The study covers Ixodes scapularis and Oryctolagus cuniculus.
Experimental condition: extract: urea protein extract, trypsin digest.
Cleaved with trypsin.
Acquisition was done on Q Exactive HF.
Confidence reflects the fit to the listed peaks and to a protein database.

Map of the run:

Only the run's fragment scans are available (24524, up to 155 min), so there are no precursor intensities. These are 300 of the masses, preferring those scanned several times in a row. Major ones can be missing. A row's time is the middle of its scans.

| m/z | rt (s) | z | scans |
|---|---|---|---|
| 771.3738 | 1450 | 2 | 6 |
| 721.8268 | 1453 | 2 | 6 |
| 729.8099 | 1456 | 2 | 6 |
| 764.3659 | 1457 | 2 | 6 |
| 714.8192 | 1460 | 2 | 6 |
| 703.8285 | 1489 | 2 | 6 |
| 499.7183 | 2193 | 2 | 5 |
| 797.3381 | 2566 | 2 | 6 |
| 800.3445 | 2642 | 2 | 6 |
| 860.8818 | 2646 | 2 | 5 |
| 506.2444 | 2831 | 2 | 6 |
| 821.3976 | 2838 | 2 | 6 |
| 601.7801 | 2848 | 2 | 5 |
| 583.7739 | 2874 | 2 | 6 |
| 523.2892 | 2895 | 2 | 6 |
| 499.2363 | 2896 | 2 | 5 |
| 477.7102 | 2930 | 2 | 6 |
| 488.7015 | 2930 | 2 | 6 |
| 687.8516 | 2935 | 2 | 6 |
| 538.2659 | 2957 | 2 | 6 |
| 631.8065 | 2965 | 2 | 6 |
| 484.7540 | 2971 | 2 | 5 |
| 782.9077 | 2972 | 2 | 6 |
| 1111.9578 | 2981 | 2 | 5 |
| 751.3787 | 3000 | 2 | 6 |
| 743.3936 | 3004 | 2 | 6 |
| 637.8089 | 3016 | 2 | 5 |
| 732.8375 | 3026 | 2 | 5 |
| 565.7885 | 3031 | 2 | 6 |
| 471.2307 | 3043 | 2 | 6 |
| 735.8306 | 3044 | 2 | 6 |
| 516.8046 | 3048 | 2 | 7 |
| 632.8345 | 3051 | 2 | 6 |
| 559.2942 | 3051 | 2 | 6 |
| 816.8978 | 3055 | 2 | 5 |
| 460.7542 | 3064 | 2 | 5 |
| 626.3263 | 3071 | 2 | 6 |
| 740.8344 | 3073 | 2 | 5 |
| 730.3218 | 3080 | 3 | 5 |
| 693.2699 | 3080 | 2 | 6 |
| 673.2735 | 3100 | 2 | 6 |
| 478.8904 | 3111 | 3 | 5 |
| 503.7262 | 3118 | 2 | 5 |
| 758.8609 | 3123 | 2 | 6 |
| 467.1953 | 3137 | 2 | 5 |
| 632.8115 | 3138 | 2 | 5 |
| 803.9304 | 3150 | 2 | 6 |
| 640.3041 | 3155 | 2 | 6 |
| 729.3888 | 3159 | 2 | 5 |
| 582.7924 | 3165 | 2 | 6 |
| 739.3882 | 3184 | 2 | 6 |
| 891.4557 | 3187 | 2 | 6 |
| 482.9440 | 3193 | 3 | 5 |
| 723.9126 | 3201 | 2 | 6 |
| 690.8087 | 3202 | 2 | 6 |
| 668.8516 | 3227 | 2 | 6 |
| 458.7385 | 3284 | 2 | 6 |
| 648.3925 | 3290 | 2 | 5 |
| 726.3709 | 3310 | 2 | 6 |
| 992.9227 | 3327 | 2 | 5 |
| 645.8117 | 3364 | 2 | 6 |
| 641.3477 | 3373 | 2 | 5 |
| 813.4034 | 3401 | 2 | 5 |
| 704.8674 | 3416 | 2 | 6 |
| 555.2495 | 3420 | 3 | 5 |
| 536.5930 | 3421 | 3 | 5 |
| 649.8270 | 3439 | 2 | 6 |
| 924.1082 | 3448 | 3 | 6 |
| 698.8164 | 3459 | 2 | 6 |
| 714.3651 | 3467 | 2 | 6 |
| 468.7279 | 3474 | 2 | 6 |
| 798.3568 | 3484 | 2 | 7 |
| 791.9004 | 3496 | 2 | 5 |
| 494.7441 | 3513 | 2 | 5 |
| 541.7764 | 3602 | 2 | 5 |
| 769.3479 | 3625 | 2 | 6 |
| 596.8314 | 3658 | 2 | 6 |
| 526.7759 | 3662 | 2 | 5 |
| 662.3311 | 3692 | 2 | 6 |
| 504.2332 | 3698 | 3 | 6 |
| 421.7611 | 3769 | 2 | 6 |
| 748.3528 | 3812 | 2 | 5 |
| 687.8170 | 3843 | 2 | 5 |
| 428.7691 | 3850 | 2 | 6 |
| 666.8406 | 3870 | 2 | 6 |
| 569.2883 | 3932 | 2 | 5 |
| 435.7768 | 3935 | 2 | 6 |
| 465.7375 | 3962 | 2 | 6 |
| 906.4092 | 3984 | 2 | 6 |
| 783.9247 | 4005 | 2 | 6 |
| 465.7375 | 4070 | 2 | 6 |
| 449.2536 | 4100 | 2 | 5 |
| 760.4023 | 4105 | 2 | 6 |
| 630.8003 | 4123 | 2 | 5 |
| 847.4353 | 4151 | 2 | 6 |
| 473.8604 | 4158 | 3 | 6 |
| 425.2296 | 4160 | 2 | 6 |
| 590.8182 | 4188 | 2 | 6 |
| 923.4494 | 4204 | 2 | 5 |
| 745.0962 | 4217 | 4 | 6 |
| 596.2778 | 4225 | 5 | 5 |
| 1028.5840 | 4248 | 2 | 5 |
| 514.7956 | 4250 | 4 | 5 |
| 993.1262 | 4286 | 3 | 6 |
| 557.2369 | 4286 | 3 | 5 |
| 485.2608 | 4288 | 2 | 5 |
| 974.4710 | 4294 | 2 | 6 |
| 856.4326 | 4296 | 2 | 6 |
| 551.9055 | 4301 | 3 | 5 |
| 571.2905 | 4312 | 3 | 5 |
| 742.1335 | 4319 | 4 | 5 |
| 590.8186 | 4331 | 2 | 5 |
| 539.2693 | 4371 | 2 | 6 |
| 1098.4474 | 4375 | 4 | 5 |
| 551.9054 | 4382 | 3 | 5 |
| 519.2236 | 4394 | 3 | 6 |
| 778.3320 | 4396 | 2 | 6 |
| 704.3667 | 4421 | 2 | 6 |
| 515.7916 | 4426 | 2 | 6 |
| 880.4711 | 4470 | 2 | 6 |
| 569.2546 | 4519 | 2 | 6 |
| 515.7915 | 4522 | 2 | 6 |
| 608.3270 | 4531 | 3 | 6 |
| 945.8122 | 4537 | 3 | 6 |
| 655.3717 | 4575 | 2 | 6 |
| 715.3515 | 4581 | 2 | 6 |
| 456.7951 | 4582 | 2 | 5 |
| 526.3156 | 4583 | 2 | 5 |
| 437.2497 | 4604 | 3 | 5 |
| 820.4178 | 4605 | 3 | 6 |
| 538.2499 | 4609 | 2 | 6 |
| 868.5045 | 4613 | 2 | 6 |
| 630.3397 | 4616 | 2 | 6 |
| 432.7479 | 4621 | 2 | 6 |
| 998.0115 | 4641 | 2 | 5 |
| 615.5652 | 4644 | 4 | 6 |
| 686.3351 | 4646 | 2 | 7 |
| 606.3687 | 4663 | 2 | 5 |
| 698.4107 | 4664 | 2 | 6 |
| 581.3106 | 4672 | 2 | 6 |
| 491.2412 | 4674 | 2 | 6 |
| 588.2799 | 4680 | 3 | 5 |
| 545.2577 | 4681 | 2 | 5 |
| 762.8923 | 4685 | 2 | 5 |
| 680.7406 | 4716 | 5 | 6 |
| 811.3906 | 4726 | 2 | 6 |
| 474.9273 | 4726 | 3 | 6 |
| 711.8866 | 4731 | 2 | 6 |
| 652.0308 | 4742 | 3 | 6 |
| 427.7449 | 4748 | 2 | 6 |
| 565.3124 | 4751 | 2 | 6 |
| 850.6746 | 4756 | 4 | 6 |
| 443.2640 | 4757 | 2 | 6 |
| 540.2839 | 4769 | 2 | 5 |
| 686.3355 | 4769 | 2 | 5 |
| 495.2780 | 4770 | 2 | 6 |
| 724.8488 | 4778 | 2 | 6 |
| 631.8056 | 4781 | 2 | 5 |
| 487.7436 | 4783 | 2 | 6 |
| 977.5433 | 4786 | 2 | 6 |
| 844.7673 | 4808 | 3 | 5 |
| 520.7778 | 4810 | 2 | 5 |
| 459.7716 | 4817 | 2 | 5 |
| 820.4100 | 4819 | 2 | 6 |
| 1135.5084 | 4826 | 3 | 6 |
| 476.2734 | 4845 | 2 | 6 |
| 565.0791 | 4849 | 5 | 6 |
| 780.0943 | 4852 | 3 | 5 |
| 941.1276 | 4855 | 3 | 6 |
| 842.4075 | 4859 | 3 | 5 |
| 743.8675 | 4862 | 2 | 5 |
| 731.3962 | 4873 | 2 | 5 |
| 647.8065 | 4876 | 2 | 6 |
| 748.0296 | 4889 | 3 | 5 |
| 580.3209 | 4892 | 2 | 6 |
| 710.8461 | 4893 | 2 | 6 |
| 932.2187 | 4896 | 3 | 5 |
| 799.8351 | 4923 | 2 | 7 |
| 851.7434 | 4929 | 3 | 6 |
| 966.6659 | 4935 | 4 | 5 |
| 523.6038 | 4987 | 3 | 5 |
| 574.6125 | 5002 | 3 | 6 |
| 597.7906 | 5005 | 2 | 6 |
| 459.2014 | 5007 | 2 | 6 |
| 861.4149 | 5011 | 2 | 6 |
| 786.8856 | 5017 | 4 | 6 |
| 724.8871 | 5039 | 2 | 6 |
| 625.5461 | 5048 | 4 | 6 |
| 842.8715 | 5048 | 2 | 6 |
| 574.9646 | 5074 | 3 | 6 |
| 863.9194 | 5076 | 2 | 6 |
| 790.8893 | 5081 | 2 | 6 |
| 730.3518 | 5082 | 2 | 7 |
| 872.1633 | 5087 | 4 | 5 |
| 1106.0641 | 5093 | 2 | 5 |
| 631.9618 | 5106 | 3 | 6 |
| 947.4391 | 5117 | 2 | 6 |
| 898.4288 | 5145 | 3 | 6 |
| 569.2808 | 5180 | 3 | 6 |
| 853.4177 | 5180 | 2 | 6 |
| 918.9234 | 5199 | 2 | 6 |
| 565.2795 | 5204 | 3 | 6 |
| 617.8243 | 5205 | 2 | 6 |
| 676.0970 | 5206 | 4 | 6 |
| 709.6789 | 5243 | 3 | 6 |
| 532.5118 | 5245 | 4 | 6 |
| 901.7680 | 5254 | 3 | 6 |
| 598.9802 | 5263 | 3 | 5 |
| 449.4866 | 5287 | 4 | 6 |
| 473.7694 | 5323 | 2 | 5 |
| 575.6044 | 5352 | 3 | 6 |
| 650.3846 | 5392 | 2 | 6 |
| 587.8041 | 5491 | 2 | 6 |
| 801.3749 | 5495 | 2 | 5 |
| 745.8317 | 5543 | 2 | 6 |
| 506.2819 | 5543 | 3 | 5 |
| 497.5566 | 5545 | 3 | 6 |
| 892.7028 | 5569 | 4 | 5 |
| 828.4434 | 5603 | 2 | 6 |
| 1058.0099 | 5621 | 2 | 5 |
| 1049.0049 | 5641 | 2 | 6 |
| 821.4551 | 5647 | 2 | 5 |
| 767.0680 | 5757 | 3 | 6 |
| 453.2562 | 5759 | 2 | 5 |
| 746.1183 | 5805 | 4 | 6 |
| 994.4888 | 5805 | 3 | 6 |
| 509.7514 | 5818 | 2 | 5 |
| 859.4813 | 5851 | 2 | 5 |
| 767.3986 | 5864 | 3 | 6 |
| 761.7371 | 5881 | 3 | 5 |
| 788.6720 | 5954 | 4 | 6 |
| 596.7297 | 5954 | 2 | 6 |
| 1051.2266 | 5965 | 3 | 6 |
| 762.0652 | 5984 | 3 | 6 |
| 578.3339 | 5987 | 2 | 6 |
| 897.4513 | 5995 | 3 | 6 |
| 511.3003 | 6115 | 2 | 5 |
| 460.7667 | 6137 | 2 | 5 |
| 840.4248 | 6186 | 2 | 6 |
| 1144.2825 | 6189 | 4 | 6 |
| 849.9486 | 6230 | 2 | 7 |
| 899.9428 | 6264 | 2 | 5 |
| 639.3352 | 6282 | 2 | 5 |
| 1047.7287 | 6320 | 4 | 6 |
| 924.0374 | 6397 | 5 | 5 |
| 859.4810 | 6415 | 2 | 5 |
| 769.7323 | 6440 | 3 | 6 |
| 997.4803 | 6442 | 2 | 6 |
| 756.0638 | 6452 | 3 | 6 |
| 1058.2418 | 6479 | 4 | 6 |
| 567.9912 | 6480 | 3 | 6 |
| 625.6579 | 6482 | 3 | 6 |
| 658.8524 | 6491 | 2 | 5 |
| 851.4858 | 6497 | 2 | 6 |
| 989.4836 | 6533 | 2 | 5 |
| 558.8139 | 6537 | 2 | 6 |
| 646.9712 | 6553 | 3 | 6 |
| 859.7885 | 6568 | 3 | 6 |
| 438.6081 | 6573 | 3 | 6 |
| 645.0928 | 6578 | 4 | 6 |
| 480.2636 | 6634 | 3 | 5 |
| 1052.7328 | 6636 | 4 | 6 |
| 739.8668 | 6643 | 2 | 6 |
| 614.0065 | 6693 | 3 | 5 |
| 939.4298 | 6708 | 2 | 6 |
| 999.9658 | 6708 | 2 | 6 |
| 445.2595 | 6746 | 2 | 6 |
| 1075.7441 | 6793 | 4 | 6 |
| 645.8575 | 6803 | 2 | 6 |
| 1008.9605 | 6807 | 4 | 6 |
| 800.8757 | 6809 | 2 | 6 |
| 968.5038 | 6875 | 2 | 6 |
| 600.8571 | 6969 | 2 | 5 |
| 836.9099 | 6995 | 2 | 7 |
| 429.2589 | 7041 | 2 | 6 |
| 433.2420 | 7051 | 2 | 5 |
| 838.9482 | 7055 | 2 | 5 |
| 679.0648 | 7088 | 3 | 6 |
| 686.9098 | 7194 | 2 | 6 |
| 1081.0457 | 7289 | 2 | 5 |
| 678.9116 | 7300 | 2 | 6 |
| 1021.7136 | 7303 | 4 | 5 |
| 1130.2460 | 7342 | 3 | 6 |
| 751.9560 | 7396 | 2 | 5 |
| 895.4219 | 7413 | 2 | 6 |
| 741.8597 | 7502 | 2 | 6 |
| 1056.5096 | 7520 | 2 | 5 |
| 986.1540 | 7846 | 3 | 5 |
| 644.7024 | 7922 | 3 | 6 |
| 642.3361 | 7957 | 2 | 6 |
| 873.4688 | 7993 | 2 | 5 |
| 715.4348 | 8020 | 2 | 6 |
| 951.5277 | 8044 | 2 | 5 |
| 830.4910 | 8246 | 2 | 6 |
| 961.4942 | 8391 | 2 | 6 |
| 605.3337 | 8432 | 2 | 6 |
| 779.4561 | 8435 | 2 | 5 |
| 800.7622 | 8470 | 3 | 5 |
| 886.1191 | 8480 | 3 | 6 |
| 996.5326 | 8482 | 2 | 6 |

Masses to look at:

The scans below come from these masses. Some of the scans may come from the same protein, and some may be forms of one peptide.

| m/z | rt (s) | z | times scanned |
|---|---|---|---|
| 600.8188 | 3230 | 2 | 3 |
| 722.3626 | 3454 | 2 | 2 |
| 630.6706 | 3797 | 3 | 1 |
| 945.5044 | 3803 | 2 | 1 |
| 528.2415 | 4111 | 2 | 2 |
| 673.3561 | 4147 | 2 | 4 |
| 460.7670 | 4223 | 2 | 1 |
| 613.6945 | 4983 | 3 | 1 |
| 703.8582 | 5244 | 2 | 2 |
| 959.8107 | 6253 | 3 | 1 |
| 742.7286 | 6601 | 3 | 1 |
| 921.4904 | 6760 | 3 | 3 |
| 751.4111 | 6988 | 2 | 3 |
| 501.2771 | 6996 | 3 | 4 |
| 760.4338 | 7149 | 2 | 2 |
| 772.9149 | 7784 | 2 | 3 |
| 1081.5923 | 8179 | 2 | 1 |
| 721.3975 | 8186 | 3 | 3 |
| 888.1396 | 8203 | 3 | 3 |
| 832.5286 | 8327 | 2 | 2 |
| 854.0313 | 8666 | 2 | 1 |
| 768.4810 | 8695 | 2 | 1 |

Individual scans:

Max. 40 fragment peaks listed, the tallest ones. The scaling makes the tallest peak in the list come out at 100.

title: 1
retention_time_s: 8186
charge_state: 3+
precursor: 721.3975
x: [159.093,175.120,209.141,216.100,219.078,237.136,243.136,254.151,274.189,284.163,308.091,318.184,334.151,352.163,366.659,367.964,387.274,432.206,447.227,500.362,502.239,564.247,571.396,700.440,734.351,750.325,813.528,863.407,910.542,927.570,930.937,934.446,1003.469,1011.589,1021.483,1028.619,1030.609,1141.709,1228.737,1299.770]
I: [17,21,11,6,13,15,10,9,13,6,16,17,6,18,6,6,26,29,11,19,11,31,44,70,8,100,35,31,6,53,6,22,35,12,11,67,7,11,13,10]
Ion assignments:
m/z 175.120: y1 +R
m/z 274.189: y2 +V
m/z 387.274: y3 +I
m/z 500.362: y4 +L
m/z 571.396: y5 +A
m/z 700.440: y6 +E
m/z 813.528: y7 +L
m/z 927.570: y8 +N
m/z 1028.619: y9 +T
m/z 1141.709: y10 +L
m/z 1228.737: y11 +S
m/z 1299.770: y12 +A
m/z 237.136: b2 +HV
m/z 352.163: b3 +D
m/z 564.247: b5 +PD
m/z 750.325: b6 +W
m/z 863.407: b7 +L
m/z 432.206: b7 2+
m/z 934.446: b8 +A
m/z 1021.483: b9 +S
m/z 910.542: y8-NH3
m/z 1011.589: y9-NH3
m/z 334.151: b3-H2O
m/z 366.659: b6-H2O 2+
m/z 1003.469: b9-H2O
m/z 502.239: b9-H2O 2+
m/z 209.141: a2
m/z 216.100: int. TN
m/z 243.136: int. LE
m/z 159.093: immonium W
Candidates, best first:
* HVDPDWLASLTNLEALIVR | 99%

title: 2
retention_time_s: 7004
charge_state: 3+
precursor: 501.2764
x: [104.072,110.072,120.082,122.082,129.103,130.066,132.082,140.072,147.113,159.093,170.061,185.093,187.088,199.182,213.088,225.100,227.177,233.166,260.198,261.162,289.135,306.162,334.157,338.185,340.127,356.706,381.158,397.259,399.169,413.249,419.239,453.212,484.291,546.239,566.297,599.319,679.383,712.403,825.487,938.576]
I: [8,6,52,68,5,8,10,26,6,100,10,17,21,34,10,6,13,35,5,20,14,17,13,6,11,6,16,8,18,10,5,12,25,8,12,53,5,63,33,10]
Ion assignments:
m/z 147.113: y1 +K
m/z 260.198: y2 +L
m/z 397.259: y3 +H
m/z 484.291: y4 +S
m/z 599.319: y5 +D
m/z 712.403: y6 +L
m/z 356.706: y6 2+
m/z 825.487: y7 +L
m/z 413.249: y7 2+
m/z 938.576: y8 +L
m/z 129.103: y1-H2O
m/z 213.088: b2-H2O
m/z 399.169: b3-H2O
m/z 546.239: b4-H2O
m/z 199.182: int. LL-CO
m/z 225.100: int. SH
m/z 227.177: int. LL
m/z 233.166: int. FL-CO
m/z 261.162: int. FL
m/z 306.162: int. WF-CO
m/z 334.157: int. WF
m/z 338.185: int. SHL
m/z 340.127: int. DSH
m/z 453.212: int. LDSH
m/z 110.072: immonium H
m/z 120.082: immonium F
m/z 159.093: immonium W
Candidates, best first:
* ETWFLLLDSHLK | 99%

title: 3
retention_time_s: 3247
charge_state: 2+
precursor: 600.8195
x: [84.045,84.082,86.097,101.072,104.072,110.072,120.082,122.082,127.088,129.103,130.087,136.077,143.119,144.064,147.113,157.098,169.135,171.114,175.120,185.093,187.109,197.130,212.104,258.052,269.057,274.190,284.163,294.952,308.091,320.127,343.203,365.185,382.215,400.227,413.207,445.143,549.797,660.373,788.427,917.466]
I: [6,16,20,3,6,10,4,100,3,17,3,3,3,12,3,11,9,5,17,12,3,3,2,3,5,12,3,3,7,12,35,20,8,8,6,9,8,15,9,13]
Ion assignments:
m/z 175.120: y1 +R
m/z 274.190: y2 +V
m/z 660.373: y6
m/z 788.427: y7 +Q
m/z 185.093: b2 +SP
m/z 284.163: b3 +V
m/z 413.207: b4 +E
m/z 157.098: a2
m/z 84.045: immonium E-H2O
m/z 86.097: immonium L/I
m/z 101.072: immonium Q
Candidates, best first:
* SPVEQGSIEVR | 99%

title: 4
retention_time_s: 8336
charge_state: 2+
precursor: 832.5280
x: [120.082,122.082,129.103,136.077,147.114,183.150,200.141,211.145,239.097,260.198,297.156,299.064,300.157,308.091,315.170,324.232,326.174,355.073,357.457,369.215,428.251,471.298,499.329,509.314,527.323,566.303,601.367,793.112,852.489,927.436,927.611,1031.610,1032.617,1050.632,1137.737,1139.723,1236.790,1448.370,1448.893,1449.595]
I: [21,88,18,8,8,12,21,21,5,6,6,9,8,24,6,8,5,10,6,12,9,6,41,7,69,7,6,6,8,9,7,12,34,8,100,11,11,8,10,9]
Ion assignments:
m/z 147.114: y1 +K
m/z 260.198: y2 +L
m/z 927.611: y8
m/z 1137.737: y10 +PL
m/z 1236.790: y11 +V
m/z 315.170: b3 +KGE
m/z 428.251: b4 +L
m/z 527.323: b5 +V
m/z 852.489: b8 +PLD
m/z 1050.632: b10 +VV
m/z 129.103: y1-H2O
m/z 297.156: b3-H2O
m/z 509.314: b5-H2O
m/z 1032.617: b10-H2O
m/z 499.329: a5
m/z 183.150: int. PL-CO
m/z 211.145: int. PL
m/z 300.157: int. GEL
m/z 326.174: int. PLD
Candidates, best first:
* KGELVPLDVVLQLLK | 99%

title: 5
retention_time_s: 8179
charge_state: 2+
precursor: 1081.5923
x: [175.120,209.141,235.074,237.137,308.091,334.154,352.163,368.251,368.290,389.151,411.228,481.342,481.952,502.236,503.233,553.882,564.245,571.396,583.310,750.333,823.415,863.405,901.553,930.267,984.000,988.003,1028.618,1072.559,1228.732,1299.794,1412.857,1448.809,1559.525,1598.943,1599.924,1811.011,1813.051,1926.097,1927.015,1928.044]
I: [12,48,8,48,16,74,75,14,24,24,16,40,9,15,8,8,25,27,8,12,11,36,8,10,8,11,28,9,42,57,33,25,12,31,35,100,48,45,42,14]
The same neutral mass as scan 1, in a different charge state and at about the same time. Shared peaks include scan 1's b3, b5, b6, b7, y1, y5, y9 and y11.
Ion assignments:
m/z 175.120: y1 +R
m/z 571.396: y5
m/z 1028.618: y9
m/z 1228.732: y11 +SL
m/z 1412.857: y13 +LA
m/z 1598.943: y14 +W
m/z 1811.011: y16 +PD
m/z 237.137: b2 +HV
m/z 352.163: b3 +D
m/z 564.245: b5 +PD
m/z 750.333: b6 +W
m/z 863.405: b7 +L
m/z 334.154: b3-H2O
m/z 502.236: b9-H2O 2+
m/z 209.141: a2
Candidates, best first:
* HVDPDWLASLTNLEALIVR | 99%

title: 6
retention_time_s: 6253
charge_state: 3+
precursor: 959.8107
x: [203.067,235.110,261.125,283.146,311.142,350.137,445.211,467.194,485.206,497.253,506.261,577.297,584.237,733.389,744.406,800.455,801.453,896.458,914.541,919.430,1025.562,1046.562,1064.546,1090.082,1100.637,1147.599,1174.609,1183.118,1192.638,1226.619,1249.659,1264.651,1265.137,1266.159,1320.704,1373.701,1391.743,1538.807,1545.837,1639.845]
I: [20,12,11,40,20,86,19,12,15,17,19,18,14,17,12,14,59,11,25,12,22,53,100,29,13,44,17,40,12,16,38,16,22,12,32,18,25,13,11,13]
Ion assignments:
m/z 506.261: y5
m/z 577.297: y6 +A
m/z 733.389: y8 +GV
m/z 896.458: y9 +Y
m/z 1064.546: y11 +PA
m/z 1192.638: y12 +K
m/z 1249.659: y13 +G
m/z 1320.704: y14 +A
m/z 1391.743: y15 +A
m/z 1538.807: y16 +F
m/z 1639.845: y17 +T
m/z 1046.562: y21 2+
m/z 1090.082: y22 2+ +S
m/z 1147.599: y23 2+ +D
m/z 1183.118: y24 2+ +A
m/z 1264.651: y25 2+ +Y
m/z 203.067: b2 +SD
m/z 350.137: b3 +F
m/z 584.237: b5 +YA
m/z 235.110: int. YA
m/z 283.146: int. FY-CO
m/z 311.142: int. FY
Candidates, best first:
* SDFYADSPLLETFAAGKPAYGVASTGNK | 99%

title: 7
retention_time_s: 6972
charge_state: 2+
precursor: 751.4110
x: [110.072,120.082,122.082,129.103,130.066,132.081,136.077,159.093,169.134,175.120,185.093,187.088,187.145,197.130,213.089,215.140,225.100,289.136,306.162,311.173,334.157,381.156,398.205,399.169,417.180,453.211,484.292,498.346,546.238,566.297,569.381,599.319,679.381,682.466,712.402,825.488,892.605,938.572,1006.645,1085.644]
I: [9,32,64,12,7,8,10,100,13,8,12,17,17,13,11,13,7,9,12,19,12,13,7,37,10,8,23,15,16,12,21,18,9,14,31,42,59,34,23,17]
Same neutral mass as scan 2, at another charge. Shared peaks include that scan's y4, y5, y6, y7 and y8.
Ion assignments:
m/z 484.292: y4
m/z 599.319: y5 +D
m/z 712.402: y6 +L
m/z 825.488: y7 +L
m/z 938.572: y8 +L
m/z 1085.644: y9 +F
m/z 417.180: b3 +ETW
m/z 129.103: y1-H2O
m/z 213.089: b2-H2O
m/z 399.169: b3-H2O
m/z 546.238: b4-H2O
m/z 225.100: int. SH
m/z 306.162: int. WF-CO
m/z 334.157: int. WF
m/z 453.211: int. LDSH
m/z 110.072: immonium H
m/z 120.082: immonium F
m/z 159.093: immonium W
Candidates, best first:
* ETWFLLLDSHLK | 99%

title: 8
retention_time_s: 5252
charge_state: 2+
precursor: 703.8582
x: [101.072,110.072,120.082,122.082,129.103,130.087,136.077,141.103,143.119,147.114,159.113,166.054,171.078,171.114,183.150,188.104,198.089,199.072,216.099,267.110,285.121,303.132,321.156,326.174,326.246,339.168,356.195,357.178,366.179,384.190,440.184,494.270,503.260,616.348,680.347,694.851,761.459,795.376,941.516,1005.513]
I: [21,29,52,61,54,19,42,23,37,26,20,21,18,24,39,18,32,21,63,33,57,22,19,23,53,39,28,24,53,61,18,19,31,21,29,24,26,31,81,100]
Ion assignments:
m/z 147.114: y1 +K
m/z 494.270: y4 +SM[Oxidation]L
m/z 680.347: y5 +W
m/z 795.376: y6 +D
m/z 1005.513: y8 +PL
m/z 503.260: y8 2+
m/z 216.099: b2 +QS
m/z 303.132: b3 +S
m/z 129.103: y1-H2O
m/z 130.087: y1-NH3
m/z 616.348: y5-CH4SO
m/z 941.516: y8-CH4SO
m/z 198.089: b2-H2O
m/z 199.072: b2-NH3
m/z 285.121: b3-H2O
m/z 384.190: b4-H2O
m/z 101.072: a1
m/z 188.104: a2
m/z 694.851: p-H2O 2+
m/z 326.174: int. PLD
Candidates, best first:
* QSSVPLDWSM[Oxidation]LK | 99%

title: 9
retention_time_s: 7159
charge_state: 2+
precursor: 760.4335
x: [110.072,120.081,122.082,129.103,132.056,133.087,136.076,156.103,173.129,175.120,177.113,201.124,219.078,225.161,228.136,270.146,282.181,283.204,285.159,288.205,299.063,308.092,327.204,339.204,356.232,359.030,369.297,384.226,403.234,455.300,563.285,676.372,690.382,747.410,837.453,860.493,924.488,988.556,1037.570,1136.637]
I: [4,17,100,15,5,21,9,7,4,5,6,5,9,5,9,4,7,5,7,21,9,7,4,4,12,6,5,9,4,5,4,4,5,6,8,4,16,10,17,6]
Ion assignments:
m/z 175.120: y1 +R
m/z 288.205: y2 +L
m/z 403.234: y3 +D
m/z 690.382: y6 +SSL
m/z 837.453: y7 +F
m/z 924.488: y8 +S
m/z 1037.570: y9 +L
m/z 1136.637: y10 +V
m/z 384.226: b5
m/z 129.103: a2
m/z 356.232: a5
m/z 228.136: int. GGL
m/z 327.204: int. VGGL
m/z 120.081: immonium F
Candidates, best first:
* GVGGLVLSFSSLDLR | 99%

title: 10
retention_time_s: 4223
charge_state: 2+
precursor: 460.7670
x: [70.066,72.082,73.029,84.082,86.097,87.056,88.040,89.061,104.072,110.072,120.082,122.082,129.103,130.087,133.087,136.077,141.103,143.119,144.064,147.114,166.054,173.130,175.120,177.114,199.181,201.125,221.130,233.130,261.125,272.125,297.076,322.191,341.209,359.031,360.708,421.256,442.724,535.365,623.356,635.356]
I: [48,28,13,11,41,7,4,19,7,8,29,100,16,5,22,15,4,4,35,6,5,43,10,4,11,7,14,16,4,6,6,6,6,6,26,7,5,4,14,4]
Ion assignments: nothing assigned
Candidates, best first: none found

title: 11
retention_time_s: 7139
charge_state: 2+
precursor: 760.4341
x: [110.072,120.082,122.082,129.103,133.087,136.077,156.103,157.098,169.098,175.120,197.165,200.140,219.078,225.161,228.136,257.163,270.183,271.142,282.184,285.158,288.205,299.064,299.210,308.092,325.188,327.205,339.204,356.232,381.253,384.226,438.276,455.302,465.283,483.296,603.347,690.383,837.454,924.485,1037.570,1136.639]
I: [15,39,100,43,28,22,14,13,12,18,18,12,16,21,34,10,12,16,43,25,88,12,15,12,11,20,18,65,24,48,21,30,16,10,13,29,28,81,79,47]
Same precursor as scan 9 and at about the same time. Shared peaks include that scan's b5, y1, y2, y6, y7, y8, y9 and y10.
Ion assignments:
m/z 175.120: y1 +R
m/z 288.205: y2 +L
m/z 603.347: y5 +SLD
m/z 690.383: y6 +S
m/z 837.454: y7 +F
m/z 924.485: y8 +S
m/z 1037.570: y9 +L
m/z 1136.639: y10 +V
m/z 157.098: b2 +GV
m/z 271.142: b4 +GG
m/z 384.226: b5 +L
m/z 483.296: b6 +V
m/z 465.283: b6-H2O
m/z 129.103: a2
m/z 356.232: a5
m/z 455.302: a6
m/z 228.136: int. GGL
m/z 270.183: int. GLV
m/z 327.205: int. VGGL
m/z 120.082: immonium F
Candidates, best first:
* GVGGLVLSFSSLDLR | 99%

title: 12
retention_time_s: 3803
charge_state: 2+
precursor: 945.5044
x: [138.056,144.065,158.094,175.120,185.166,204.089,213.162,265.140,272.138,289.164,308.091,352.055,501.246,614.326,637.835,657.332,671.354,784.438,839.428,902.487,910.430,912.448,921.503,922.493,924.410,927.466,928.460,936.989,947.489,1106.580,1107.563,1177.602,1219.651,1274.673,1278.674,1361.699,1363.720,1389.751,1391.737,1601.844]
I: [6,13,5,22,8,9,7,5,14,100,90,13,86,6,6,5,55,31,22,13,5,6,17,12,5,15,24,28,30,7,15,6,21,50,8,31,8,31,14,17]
Ion assignments:
m/z 175.120: y1 +R
m/z 289.164: y2 +N
m/z 501.246: y4 +PD
m/z 614.326: y5 +L
m/z 671.354: y6 +G
m/z 784.438: y7 +L
m/z 921.503: y8 +H
m/z 1274.673: y11 +PQQ
m/z 637.835: y11 2+
m/z 1361.699: y12 +S
m/z 839.428: y15 2+ +TSQ
m/z 213.162: b2 +VL
m/z 1106.580: b10
m/z 1219.651: b11 +L
m/z 1389.751: b13 +GL
m/z 1601.844: b15 +PD
m/z 158.094: y1-NH3
m/z 272.138: y2-NH3
m/z 185.166: a2
m/z 936.989: p-NH3 2+
Candidates, best first:
* VLTSQSPQQHLGLPDNR | 99%

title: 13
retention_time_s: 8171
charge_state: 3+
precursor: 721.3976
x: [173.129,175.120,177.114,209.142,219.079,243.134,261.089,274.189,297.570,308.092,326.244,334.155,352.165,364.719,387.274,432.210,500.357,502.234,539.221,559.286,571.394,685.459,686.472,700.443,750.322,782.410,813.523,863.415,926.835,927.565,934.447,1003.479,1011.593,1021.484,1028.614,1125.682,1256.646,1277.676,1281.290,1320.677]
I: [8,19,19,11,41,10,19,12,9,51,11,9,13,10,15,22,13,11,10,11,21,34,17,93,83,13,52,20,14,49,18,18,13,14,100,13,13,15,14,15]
The same precursor as scan 1 and at about the same time. Recurring here: that scan's y2, y3, y4, y5, y6, y7, y8 and y9.
Ion assignments:
m/z 175.120: y1 +R
m/z 274.189: y2 +V
m/z 387.274: y3 +I
m/z 500.357: y4 +L
m/z 571.394: y5 +A
m/z 700.443: y6 +E
m/z 813.523: y7 +L
m/z 927.565: y8 +N
m/z 1028.614: y9 +T
m/z 352.165: b3 +HVD
m/z 750.322: b6 +PDW
m/z 863.415: b7 +L
m/z 432.210: b7 2+
m/z 934.447: b8 +A
m/z 1021.484: b9 +S
m/z 1011.593: y9-NH3
m/z 334.155: b3-H2O
m/z 1003.479: b9-H2O
m/z 502.234: b9-H2O 2+
m/z 209.142: a2
m/z 243.134: int. LE
m/z 326.244: int. LIV
Candidates, best first:
* HVDPDWLASLTNLEALIVR | 99%

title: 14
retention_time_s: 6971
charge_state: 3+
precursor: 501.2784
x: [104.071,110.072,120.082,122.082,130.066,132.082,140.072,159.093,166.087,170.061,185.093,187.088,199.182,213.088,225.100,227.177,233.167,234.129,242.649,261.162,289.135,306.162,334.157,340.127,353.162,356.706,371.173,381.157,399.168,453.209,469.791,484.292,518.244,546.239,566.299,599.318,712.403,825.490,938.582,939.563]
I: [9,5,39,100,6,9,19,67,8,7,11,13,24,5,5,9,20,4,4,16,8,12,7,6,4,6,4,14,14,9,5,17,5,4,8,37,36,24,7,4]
Same neutral mass as scan 7, in a different charge state and at about the same time. The peaks in common include scan 7's y4, y5, y6, y7 and y8.
Ion assignments:
m/z 484.292: y4
m/z 242.649: y4 2+
m/z 599.318: y5 +D
m/z 712.403: y6 +L
m/z 356.706: y6 2+
m/z 825.490: y7 +L
m/z 938.582: y8 +L
m/z 469.791: y8 2+
m/z 213.088: b2-H2O
m/z 399.168: b3-H2O
m/z 546.239: b4-H2O
m/z 199.182: int. LL-CO
m/z 225.100: int. SH
m/z 227.177: int. LL
m/z 233.167: int. FL-CO
m/z 261.162: int. FL
m/z 306.162: int. WF-CO
m/z 334.157: int. WF
m/z 340.127: int. DSH
m/z 110.072: immonium H
m/z 120.082: immonium F
m/z 159.093: immonium W
Candidates, best first:
* ETWFLLLDSHLK | 90%

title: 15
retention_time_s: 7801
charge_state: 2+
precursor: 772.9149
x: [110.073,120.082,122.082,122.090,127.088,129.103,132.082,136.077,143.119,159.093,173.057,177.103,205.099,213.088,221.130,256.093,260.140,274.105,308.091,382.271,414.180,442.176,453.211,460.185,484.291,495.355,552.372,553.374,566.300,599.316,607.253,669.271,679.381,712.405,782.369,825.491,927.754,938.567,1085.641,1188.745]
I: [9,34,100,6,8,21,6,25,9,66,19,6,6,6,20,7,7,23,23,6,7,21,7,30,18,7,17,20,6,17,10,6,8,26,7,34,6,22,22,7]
Relative to scan 14, this peptide measures about 43.00 Da heavier. Shared peaks include that scan's y4, y5, y6, y7 and y8.
Ion assignments:
m/z 484.291: y4
m/z 599.316: y5 +D
m/z 712.405: y6 +L
m/z 825.491: y7 +L
m/z 938.567: y8 +L
m/z 1085.641: y9 +F
m/z 173.057: b1 +[Carbamyl]-E
m/z 274.105: b2 +T
m/z 460.185: b3 +W
m/z 607.253: b4 +F
m/z 129.103: y1-H2O
m/z 256.093: b2-H2O
m/z 442.176: b3-H2O
m/z 453.211: int. LDSH
m/z 110.073: immonium H
m/z 120.082: immonium F
m/z 159.093: immonium W
Candidates, best first:
* [Carbamyl]-ETWFLLLDSHLK | 90%

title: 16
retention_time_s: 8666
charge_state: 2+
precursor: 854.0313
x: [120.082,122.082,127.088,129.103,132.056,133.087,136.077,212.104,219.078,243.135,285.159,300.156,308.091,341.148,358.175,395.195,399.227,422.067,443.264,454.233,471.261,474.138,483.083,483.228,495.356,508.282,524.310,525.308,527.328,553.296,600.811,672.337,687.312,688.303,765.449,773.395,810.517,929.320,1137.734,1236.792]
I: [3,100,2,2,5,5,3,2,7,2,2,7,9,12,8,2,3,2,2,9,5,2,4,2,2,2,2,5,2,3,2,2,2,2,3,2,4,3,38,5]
Ion assignments:
m/z 1137.734: y10
m/z 1236.792: y11 +V
m/z 358.175: b3 +K[Carbamyl]GE
m/z 471.261: b4 +L
m/z 129.103: y1-H2O
m/z 212.104: b2-NH3
m/z 341.148: b3-NH3
m/z 454.233: b4-NH3
m/z 553.296: b5-NH3
m/z 443.264: a4
m/z 300.156: int. GEL
m/z 524.310: int. PLDVV
Candidates, best first:
* K[Carbamyl]GELVPLDVVLQLLK | 35%
* anything else | 65%

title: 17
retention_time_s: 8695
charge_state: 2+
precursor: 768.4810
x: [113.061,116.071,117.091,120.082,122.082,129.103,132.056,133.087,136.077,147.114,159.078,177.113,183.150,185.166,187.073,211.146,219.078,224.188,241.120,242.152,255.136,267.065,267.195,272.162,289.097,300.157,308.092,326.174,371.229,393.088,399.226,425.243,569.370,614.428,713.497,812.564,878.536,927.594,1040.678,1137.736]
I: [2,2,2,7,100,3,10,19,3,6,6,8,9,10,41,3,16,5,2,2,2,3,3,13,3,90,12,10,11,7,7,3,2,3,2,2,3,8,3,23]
Against scan 4, this peptide measures about 128.09 Da lighter. Shared peaks include scan 4's y1, y8 and y10. Shifted by that mass: that scan's b3 to 187.073 (b2 here), b4 to 300.157 (b3 here), b5 to 399.226 (b4 here).
Ion assignments:
m/z 147.114: y1 +K
m/z 614.428: y5
m/z 713.497: y6 +V
m/z 812.564: y7 +V
m/z 927.594: y8 +D
m/z 1040.678: y9 +L
m/z 1137.736: y10 +P
m/z 569.370: y10 2+
m/z 187.073: b2 +GE
m/z 300.157: b3 +L
m/z 399.226: b4 +V
m/z 129.103: y1-H2O
m/z 159.078: a2
m/z 272.162: a3
m/z 371.229: a4
m/z 183.150: int. PL-CO
m/z 211.146: int. PL
m/z 242.152: int. LQ
m/z 326.174: int. PLD
m/z 425.243: int. VPLD
Candidates, best first:
* GELVPLDVVLQLLK | 99%

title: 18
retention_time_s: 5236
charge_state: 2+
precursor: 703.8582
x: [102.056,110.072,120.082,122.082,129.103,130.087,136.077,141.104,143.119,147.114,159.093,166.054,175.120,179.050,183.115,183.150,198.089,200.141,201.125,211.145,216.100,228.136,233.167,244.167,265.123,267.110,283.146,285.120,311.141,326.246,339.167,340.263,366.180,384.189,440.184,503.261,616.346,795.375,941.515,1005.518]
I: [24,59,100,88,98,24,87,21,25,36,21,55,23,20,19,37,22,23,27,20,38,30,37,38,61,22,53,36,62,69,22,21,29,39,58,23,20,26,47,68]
The same precursor as scan 8 and at about the same time. Shared peaks include scan 8's b2, y1, y6, y8 and y8 2+.
Ion assignments:
m/z 147.114: y1 +K
m/z 795.375: y6
m/z 1005.518: y8 +PL
m/z 503.261: y8 2+
m/z 216.100: b2 +QS
m/z 129.103: y1-H2O
m/z 130.087: y1-NH3
m/z 616.346: y5-CH4SO
m/z 941.515: y8-CH4SO
m/z 198.089: b2-H2O
m/z 285.120: b3-H2O
m/z 384.189: b4-H2O
m/z 159.093: immonium W
Candidates, best first:
* QSSVPLDWSM[Oxidation]LK | 90%

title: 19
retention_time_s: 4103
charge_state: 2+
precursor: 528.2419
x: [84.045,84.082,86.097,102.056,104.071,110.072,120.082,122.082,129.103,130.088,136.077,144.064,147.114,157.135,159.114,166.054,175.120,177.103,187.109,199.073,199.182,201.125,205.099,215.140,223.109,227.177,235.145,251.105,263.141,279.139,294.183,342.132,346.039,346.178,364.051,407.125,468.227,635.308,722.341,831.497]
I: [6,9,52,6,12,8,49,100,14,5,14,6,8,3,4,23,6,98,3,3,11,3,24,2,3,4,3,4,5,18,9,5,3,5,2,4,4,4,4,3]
Ion assignments:
m/z 147.114: y1 +K
m/z 294.183: y2 +F
m/z 635.308: y5 +PED
m/z 722.341: y6 +S
m/z 205.099: b2 +GF
m/z 129.103: y1-H2O
m/z 130.088: y1-NH3
m/z 177.103: a2
m/z 342.132: int. PED
m/z 84.045: immonium E-H2O
m/z 84.082: immonium K-NH3
m/z 102.056: immonium E
m/z 120.082: immonium F
Candidates, best first:
* GFESPEDFK | 99%

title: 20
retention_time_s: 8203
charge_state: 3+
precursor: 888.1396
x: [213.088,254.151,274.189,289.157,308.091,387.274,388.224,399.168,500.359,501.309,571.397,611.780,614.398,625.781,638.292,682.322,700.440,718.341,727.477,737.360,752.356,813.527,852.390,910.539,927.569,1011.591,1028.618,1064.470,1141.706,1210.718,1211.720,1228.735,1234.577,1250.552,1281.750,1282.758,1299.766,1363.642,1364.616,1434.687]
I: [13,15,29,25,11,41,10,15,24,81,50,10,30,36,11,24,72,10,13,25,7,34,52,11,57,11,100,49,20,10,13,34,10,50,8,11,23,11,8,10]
Against scan 13, this peptide measures about 500.23 Da heavier. The peaks in common include that scan's y2, y3, y4, y5, y6, y7, y8 and y9. Moved by the same mass, divided by the ion's charge: scan 13's b3 to 852.390 (b8 here), b6 to 1250.552 (b11 here), b7 to 1363.642 (b12 here), b7 2+ to 682.322 (b12 2+ here), b8 to 1434.687 (b13 here).
Ion assignments:
m/z 274.189: y2 +VR
m/z 387.274: y3 +I
m/z 500.359: y4 +L
m/z 571.397: y5 +A
m/z 700.440: y6 +E
m/z 813.527: y7 +L
m/z 927.569: y8 +N
m/z 1028.618: y9 +T
m/z 1141.706: y10 +L
m/z 1228.735: y11 +S
m/z 1299.766: y12 +A
m/z 638.292: b6
m/z 737.360: b7 +V
m/z 852.390: b8 +D
m/z 1064.470: b10 +PD
m/z 1250.552: b11 +W
m/z 625.781: b11 2+
m/z 1363.642: b12 +L
m/z 682.322: b12 2+
m/z 1434.687: b13 +A
m/z 910.539: y8-NH3
m/z 1011.591: y9-NH3
m/z 1210.718: y11-H2O
m/z 1281.750: y12-H2O
m/z 752.356: b14-H2O 2+
m/z 213.088: int. DP
m/z 399.168: int. PDW
m/z 1211.720: y11-H2O isotope
m/z 1282.758: y12-H2O isotope
Candidates, best first:
* DASINHVDPDWLASLTNLEALIVR | 99%

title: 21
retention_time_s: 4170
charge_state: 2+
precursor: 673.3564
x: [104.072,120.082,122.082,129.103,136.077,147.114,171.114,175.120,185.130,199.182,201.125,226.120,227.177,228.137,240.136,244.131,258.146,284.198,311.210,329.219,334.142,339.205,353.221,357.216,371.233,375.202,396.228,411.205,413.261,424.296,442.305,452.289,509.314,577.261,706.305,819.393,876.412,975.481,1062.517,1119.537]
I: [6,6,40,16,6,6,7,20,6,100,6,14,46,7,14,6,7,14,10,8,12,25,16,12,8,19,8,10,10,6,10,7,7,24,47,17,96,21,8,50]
Ion assignments:
m/z 175.120: y1 +R
m/z 375.202: y3 +AE
m/z 577.261: y5 +SD
m/z 706.305: y6 +E
m/z 819.393: y7 +I
m/z 876.412: y8 +G
m/z 975.481: y9 +V
m/z 1062.517: y10 +S
m/z 1119.537: y11 +G
m/z 227.177: b2 +IL
m/z 284.198: b3 +G
m/z 371.233: b4 +S
m/z 353.221: b4-H2O
m/z 452.289: b5-H2O
m/z 509.314: b6-H2O
m/z 199.182: a2
m/z 171.114: int. LG
m/z 226.120: int. GSV-H2O
m/z 240.136: int. LGS-H2O
m/z 244.131: int. GSV
m/z 258.146: int. LGS
m/z 357.216: int. LGSV
Candidates, best first:
* ILGSVGIESDAER | 99%

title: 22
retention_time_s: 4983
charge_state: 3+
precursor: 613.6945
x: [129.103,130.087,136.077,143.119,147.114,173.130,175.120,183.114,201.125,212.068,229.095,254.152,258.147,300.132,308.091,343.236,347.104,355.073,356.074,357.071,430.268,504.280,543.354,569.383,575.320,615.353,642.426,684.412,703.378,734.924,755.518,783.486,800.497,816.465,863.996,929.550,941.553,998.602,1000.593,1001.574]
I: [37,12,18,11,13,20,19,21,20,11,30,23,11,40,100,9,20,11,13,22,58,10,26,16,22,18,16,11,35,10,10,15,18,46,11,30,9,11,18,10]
Ion assignments:
m/z 147.114: y1 +K
m/z 430.268: y4 +PSV
m/z 543.354: y5 +L
m/z 642.426: y6 +V
m/z 755.518: y7 +L
m/z 998.602: y9 +NE
m/z 734.924: y13 2+
m/z 201.125: b2 +IS
m/z 129.103: y1-H2O
m/z 130.087: y1-NH3
m/z 183.114: b2-H2O
m/z 254.152: b3-H2O
m/z 173.130: a2
m/z 258.147: int. SAV
Candidates, best first:
* ISAVIDNKNELVLPSVK | 99%

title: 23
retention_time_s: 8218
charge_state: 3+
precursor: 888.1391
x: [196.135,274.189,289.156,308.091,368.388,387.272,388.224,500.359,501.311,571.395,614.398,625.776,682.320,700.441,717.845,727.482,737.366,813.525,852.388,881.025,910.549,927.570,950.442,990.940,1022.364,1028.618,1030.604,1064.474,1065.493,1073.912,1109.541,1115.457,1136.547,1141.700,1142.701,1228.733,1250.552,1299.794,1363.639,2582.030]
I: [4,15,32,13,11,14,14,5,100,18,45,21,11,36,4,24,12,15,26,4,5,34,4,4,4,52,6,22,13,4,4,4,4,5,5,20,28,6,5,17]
The same precursor as scan 20 and at about the same time. Shared peaks include scan 20's y4, y5, y6, y7, y8, y9, y10 and y11.
Ion assignments:
m/z 274.189: y2 +VR
m/z 387.272: y3 +I
m/z 500.359: y4 +L
m/z 571.395: y5 +A
m/z 700.441: y6 +E
m/z 813.525: y7 +L
m/z 927.570: y8 +N
m/z 1028.618: y9 +T
m/z 1141.700: y10 +L
m/z 1228.733: y11 +S
m/z 737.366: b7
m/z 852.388: b8 +D
m/z 1064.474: b10 +PD
m/z 1250.552: b11 +W
m/z 625.776: b11 2+
m/z 1363.639: b12 +L
m/z 682.320: b12 2+
m/z 717.845: b13 2+ +A
m/z 910.549: y8-NH3
m/z 1142.701: y10 isotope
Candidates, best first:
* DASINHVDPDWLASLTNLEALIVR | 99%

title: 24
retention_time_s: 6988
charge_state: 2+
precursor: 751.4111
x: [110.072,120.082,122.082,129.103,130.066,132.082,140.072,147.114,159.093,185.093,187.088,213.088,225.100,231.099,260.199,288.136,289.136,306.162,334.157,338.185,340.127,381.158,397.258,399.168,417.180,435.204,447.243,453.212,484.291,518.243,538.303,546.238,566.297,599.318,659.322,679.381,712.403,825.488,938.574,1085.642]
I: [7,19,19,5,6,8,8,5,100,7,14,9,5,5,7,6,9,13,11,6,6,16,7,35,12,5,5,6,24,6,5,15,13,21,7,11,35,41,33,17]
The same precursor as scan 7 and at about the same time. The peaks in common include scan 7's b3, y4, y5, y6, y7, y8 and y9.
Ion assignments:
m/z 147.114: y1 +K
m/z 260.199: y2 +L
m/z 397.258: y3 +H
m/z 484.291: y4 +S
m/z 599.318: y5 +D
m/z 712.403: y6 +L
m/z 825.488: y7 +L
m/z 938.574: y8 +L
m/z 1085.642: y9 +F
m/z 231.099: b2 +ET
m/z 417.180: b3 +W
m/z 129.103: y1-H2O
m/z 213.088: b2-H2O
m/z 399.168: b3-H2O
m/z 546.238: b4-H2O
m/z 659.322: b5-H2O
m/z 225.100: int. SH
m/z 288.136: int. TW
m/z 306.162: int. WF-CO
m/z 334.157: int. WF
m/z 338.185: int. SHL
m/z 340.127: int. DSH
m/z 435.204: int. TWF
m/z 447.243: int. WFL
m/z 453.212: int. LDSH
m/z 110.072: immonium H
m/z 120.082: immonium F
m/z 159.093: immonium W
Candidates, best first:
* ETWFLLLDSHLK | 99%

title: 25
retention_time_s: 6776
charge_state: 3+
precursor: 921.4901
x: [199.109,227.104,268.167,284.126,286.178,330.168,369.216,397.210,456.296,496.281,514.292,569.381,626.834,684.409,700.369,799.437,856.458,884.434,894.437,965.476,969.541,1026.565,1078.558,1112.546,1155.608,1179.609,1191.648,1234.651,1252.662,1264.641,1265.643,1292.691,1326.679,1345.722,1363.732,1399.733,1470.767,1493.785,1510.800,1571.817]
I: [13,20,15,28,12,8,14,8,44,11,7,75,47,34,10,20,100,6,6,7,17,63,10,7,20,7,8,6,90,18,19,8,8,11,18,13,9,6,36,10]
Ion assignments:
m/z 456.296: y4
m/z 569.381: y5 +L
m/z 684.409: y6 +D
m/z 799.437: y7 +D
m/z 856.458: y8 +G
m/z 969.541: y9 +L
m/z 1026.565: y10 +G
m/z 1155.608: y11 +E
m/z 1252.662: y12 +P
m/z 626.834: y12 2+
m/z 1399.733: y13 +F
m/z 700.369: y13 2+
m/z 1470.767: y14 +A
m/z 1571.817: y15 +T
m/z 286.178: b3 +LAT
m/z 514.292: b5 +LD
m/z 1078.558: b10
m/z 1191.648: b11 +L
m/z 1292.691: b12 +T
m/z 1363.732: b13 +A
m/z 1510.800: b14 +F
m/z 1234.651: y12-H2O
m/z 268.167: b3-H2O
m/z 496.281: b5-H2O
m/z 1345.722: b13-H2O
m/z 1493.785: b14-NH3
m/z 199.109: int. PE-CO
m/z 227.104: int. PE
m/z 284.126: int. PEG
m/z 330.168: int. TLD
m/z 397.210: int. PEGL
Candidates, best first:
* LATLDLAENHLTAFPEGLGDDLPALR | 99%

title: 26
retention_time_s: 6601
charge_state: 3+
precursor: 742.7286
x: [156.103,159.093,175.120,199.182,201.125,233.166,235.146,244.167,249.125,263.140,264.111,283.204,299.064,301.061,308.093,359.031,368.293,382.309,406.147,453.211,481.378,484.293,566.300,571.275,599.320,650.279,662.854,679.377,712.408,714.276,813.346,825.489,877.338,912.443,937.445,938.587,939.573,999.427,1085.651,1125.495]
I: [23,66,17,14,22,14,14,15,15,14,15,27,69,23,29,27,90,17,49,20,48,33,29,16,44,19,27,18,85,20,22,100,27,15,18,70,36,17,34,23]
Ion assignments:
m/z 484.293: y4
m/z 599.320: y5 +D
m/z 712.408: y6 +L
m/z 825.489: y7 +L
m/z 938.587: y8 +L
m/z 1085.651: y9 +F
m/z 571.275: b9 2+
m/z 937.445: b8-H2O
m/z 453.211: int. LDSH
m/z 159.093: immonium W
Candidates, best first:
* LEHSSK[Carbamyl]ETWFLLLDSHLK | 20%
* [Carbamyl]-LEHSSKETWFLLLDSHLK | 10%
* anything else | 70%

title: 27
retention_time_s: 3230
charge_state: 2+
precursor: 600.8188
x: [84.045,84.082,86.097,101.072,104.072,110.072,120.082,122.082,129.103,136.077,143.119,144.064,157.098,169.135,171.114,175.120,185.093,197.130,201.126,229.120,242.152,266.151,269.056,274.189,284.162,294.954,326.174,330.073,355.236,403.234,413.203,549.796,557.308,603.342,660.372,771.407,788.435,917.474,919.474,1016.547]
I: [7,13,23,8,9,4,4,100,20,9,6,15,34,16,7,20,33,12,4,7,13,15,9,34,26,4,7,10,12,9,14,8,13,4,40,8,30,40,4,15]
Same precursor as scan 3 and at about the same time. Shared peaks include scan 3's b2, b3, b4, y1, y2, y6 and y7.
Ion assignments:
m/z 175.120: y1 +R
m/z 274.189: y2 +V
m/z 403.234: y3 +E
m/z 660.372: y6 +GSI
m/z 788.435: y7 +Q
m/z 917.474: y8 +E
m/z 1016.547: y9 +V
m/z 557.308: y10 2+ +P
m/z 185.093: b2 +SP
m/z 284.162: b3 +V
m/z 413.203: b4 +E
m/z 771.407: y7-NH3
m/z 266.151: b3-H2O
m/z 157.098: a2
m/z 169.135: int. PV-CO
m/z 197.130: int. PV
m/z 201.126: int. SI
m/z 229.120: int. VE
m/z 326.174: int. PVE
m/z 84.045: immonium E-H2O
m/z 86.097: immonium L/I
m/z 101.072: immonium Q
Candidates, best first:
* SPVEQGSIEVR | 99%

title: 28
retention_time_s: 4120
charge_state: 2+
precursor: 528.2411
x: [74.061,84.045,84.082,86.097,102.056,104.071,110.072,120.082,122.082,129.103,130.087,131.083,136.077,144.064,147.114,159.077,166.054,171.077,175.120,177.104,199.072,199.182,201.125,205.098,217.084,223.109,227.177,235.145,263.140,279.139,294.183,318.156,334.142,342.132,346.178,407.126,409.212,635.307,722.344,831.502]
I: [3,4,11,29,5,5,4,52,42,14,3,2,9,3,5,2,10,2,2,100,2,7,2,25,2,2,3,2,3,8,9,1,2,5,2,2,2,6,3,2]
Same precursor as scan 19 and at about the same time. Recurring here: scan 19's b2, y1, y2, y5 and y6.
Ion assignments:
m/z 147.114: y1 +K
m/z 294.183: y2 +F
m/z 409.212: y3 +D
m/z 635.307: y5 +PE
m/z 318.156: y5 2+
m/z 722.344: y6 +S
m/z 205.098: b2 +GF
m/z 334.142: b3 +E
m/z 129.103: y1-H2O
m/z 130.087: y1-NH3
m/z 177.104: a2
m/z 199.072: int. ES-H2O
m/z 217.084: int. ES
m/z 342.132: int. PED
m/z 84.045: immonium E-H2O
m/z 84.082: immonium K-NH3
m/z 102.056: immonium E
m/z 120.082: immonium F
Candidates, best first:
* GFESPEDFK | 99%

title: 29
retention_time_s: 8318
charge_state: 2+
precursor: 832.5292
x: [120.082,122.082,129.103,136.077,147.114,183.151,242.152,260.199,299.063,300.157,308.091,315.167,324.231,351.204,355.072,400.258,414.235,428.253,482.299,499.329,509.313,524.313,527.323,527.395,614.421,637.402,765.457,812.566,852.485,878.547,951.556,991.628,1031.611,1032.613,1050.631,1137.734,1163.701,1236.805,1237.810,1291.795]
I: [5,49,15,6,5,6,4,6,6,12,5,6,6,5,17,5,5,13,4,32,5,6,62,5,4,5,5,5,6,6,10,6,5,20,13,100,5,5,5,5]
Same precursor as scan 4 and at about the same time. Shared peaks include that scan's b4, b5, b8, b10, y1, y2, y10 and y11.
Ion assignments:
m/z 147.114: y1 +K
m/z 260.199: y2 +L
m/z 614.421: y5 +LQL
m/z 812.566: y7 +VV
m/z 1137.734: y10 +PLD
m/z 1236.805: y11 +V
m/z 315.167: b3 +KGE
m/z 428.253: b4 +L
m/z 527.323: b5 +V
m/z 852.485: b8 +PLD
m/z 951.556: b9 +V
m/z 1050.631: b10 +V
m/z 1163.701: b11 +L
m/z 1291.795: b12 +Q
m/z 129.103: y1-H2O
m/z 509.313: b5-H2O
m/z 1032.613: b10-H2O
m/z 400.258: a4
m/z 499.329: a5
m/z 242.152: int. LQ
m/z 300.157: int. GEL
m/z 524.313: int. PLDVV
m/z 1237.810: y11 isotope
Candidates, best first:
* KGELVPLDVVLQLLK | 99%

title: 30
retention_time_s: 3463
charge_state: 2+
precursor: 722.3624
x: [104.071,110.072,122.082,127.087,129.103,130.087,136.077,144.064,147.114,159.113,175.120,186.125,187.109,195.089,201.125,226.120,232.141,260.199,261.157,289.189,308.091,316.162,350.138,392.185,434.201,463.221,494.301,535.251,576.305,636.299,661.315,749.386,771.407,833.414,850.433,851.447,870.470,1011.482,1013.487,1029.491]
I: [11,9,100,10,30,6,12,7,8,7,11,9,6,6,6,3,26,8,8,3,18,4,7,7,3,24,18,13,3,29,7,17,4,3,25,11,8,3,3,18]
Ion assignments: nothing assigned
Candidates, best first: none found

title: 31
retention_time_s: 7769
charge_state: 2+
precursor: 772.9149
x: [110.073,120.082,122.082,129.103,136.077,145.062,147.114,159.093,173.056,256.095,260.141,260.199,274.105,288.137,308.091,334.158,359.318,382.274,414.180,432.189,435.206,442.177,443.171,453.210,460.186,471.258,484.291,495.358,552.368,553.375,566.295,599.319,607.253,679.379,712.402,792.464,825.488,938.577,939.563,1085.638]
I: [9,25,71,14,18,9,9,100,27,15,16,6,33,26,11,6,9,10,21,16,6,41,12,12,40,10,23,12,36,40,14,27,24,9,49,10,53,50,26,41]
The same precursor as scan 15. The peaks in common include scan 15's b3, b4, y4, y5, y6, y7, y8 and y9.
Ion assignments:
m/z 147.114: y1 +K
m/z 260.199: y2 +L
m/z 484.291: y4 +SH
m/z 599.319: y5 +D
m/z 712.402: y6 +L
m/z 825.488: y7 +L
m/z 938.577: y8 +L
m/z 1085.638: y9 +F
m/z 173.056: b1 +[Carbamyl]-E
m/z 274.105: b2 +T
m/z 460.186: b3 +W
m/z 607.253: b4 +F
m/z 129.103: y1-H2O
m/z 256.095: b2-H2O
m/z 442.177: b3-H2O
m/z 145.062: a1
m/z 432.189: a3
m/z 260.141: int. TW-CO
m/z 288.137: int. TW
m/z 334.158: int. WF
m/z 435.206: int. TWF
m/z 453.210: int. LDSH
m/z 110.073: immonium H
m/z 120.082: immonium F
m/z 159.093: immonium W
Candidates, best first:
* [Carbamyl]-ETWFLLLDSHLK | 90%

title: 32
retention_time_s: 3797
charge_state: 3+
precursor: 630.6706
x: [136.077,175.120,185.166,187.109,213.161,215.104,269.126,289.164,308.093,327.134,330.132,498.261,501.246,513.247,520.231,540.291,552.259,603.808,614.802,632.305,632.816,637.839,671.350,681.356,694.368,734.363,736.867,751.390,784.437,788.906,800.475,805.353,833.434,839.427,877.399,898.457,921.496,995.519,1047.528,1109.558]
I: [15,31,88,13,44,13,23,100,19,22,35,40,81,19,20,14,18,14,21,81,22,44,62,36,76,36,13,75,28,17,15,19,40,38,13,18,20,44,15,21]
Same neutral mass as scan 12, in a different charge state and at about the same time. Recurring here: that scan's y1, y2, y4, y6, y7, y8, y11 2+ and y15 2+.
Ion assignments:
m/z 175.120: y1 +R
m/z 289.164: y2 +N
m/z 501.246: y4 +PD
m/z 671.350: y6 +GL
m/z 784.437: y7 +L
m/z 921.496: y8 +H
m/z 637.839: y11 2+ +PQQ
m/z 681.356: y12 2+ +S
m/z 788.906: y14 2+ +SQ
m/z 839.427: y15 2+ +T
m/z 213.161: b2 +VL
m/z 736.867: y13-NH3 2+
m/z 185.166: a2
m/z 327.134: int. PDN
Candidates, best first:
* VLTSQSPQQHLGLPDNR | 99%

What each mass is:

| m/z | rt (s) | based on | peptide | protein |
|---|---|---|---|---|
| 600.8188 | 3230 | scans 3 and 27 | SPVEQGSIEVR | Putative low-density lipoprotein receptor domain class a (A0A4D5RQU9) |
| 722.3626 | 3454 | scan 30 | unknown | - |
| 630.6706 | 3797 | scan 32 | VLTSQSPQQHLGLPDNR | Putative low-density lipoprotein receptor domain class a (A0A4D5RQU9) |
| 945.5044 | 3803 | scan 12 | VLTSQSPQQHLGLPDNR | Putative low-density lipoprotein receptor domain class a (A0A4D5RQU9) |
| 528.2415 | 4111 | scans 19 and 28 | GFESPEDFK | Secreted protein, putative (B7PY91) |
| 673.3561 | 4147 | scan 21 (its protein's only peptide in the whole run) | ILGSVGIESDAER | Large ribosomal subunit protein P2 (A0A4D5S3U6) (rests on one peptide) |
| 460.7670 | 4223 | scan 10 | unknown | - |
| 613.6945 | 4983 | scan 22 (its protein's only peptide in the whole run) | ISAVIDNKNELVLPSVK | Niemann-Pick type C2 domain-containing protein, putative (B7Q3K1) (rests on one peptide) |
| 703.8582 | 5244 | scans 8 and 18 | QSSVPLDWSM[Oxidation]LK | Secreted protein, putative (B7PY91) |
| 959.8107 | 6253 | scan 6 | SDFYADSPLLETFAAGKPAYGVASTGNK | Putative low-density lipoprotein receptor domain class a (A0A4D5RQU9) |
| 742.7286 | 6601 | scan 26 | LEHSSK[Carbamyl]ETWFLLLDSHLK (only a guess) | Secreted protein, putative (B7PY91), if the peptide is right |
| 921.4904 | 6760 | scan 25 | LATLDLAENHLTAFPEGLGDDLPALR | Secreted protein, putative (B7PY91) |
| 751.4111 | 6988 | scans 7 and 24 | ETWFLLLDSHLK | Secreted protein, putative (B7PY91) |
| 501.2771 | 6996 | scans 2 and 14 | ETWFLLLDSHLK | Secreted protein, putative (B7PY91) |
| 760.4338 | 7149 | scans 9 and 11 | GVGGLVLSFSSLDLR | Putative low-density lipoprotein receptor domain class a (A0A4D5RQU9) |
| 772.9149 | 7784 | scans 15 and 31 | [Carbamyl]-ETWFLLLDSHLK | Secreted protein, putative (B7PY91) |
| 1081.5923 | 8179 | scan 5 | HVDPDWLASLTNLEALIVR | Secreted protein, putative (B7PY91) |
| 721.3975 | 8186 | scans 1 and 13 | HVDPDWLASLTNLEALIVR | Secreted protein, putative (B7PY91) |
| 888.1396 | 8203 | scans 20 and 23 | DASINHVDPDWLASLTNLEALIVR | Secreted protein, putative (B7PY91) |
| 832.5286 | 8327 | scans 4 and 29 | KGELVPLDVVLQLLK | adenylate kinase (B7P6S7) |
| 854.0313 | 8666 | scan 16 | K[Carbamyl]GELVPLDVVLQLLK (only a guess) | adenylate kinase (B7P6S7), if the peptide is right |
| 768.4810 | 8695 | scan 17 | GELVPLDVVLQLLK | adenylate kinase (B7P6S7) |

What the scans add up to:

- Scans 1, 2, 5, 7, 8, 13, 14, 15, 18, 19, 20, 23, 24, 25, 28 and 31: 6 peptides of Secreted protein, putative (8033134, B7PY91). These scans cover residues 41-49, 60-71, 121-132, 168-191 and 210-235 of its 330 residues. Scan 26 may belong here too.
- Scans 3, 6, 9, 11, 12, 27 and 32: 4 peptides of Putative low-density lipoprotein receptor domain class a (A0A4D5RQU9). These scans cover residues 252-268, 403-441 and 611-625 of its 905 residues.
- Scans 4, 17 and 29: 2 peptides of adenylate kinase (IscW_ISCW000200, B7P6S7). These scans cover residues 422-436 of its 558 residues. Scan 16 may belong here too.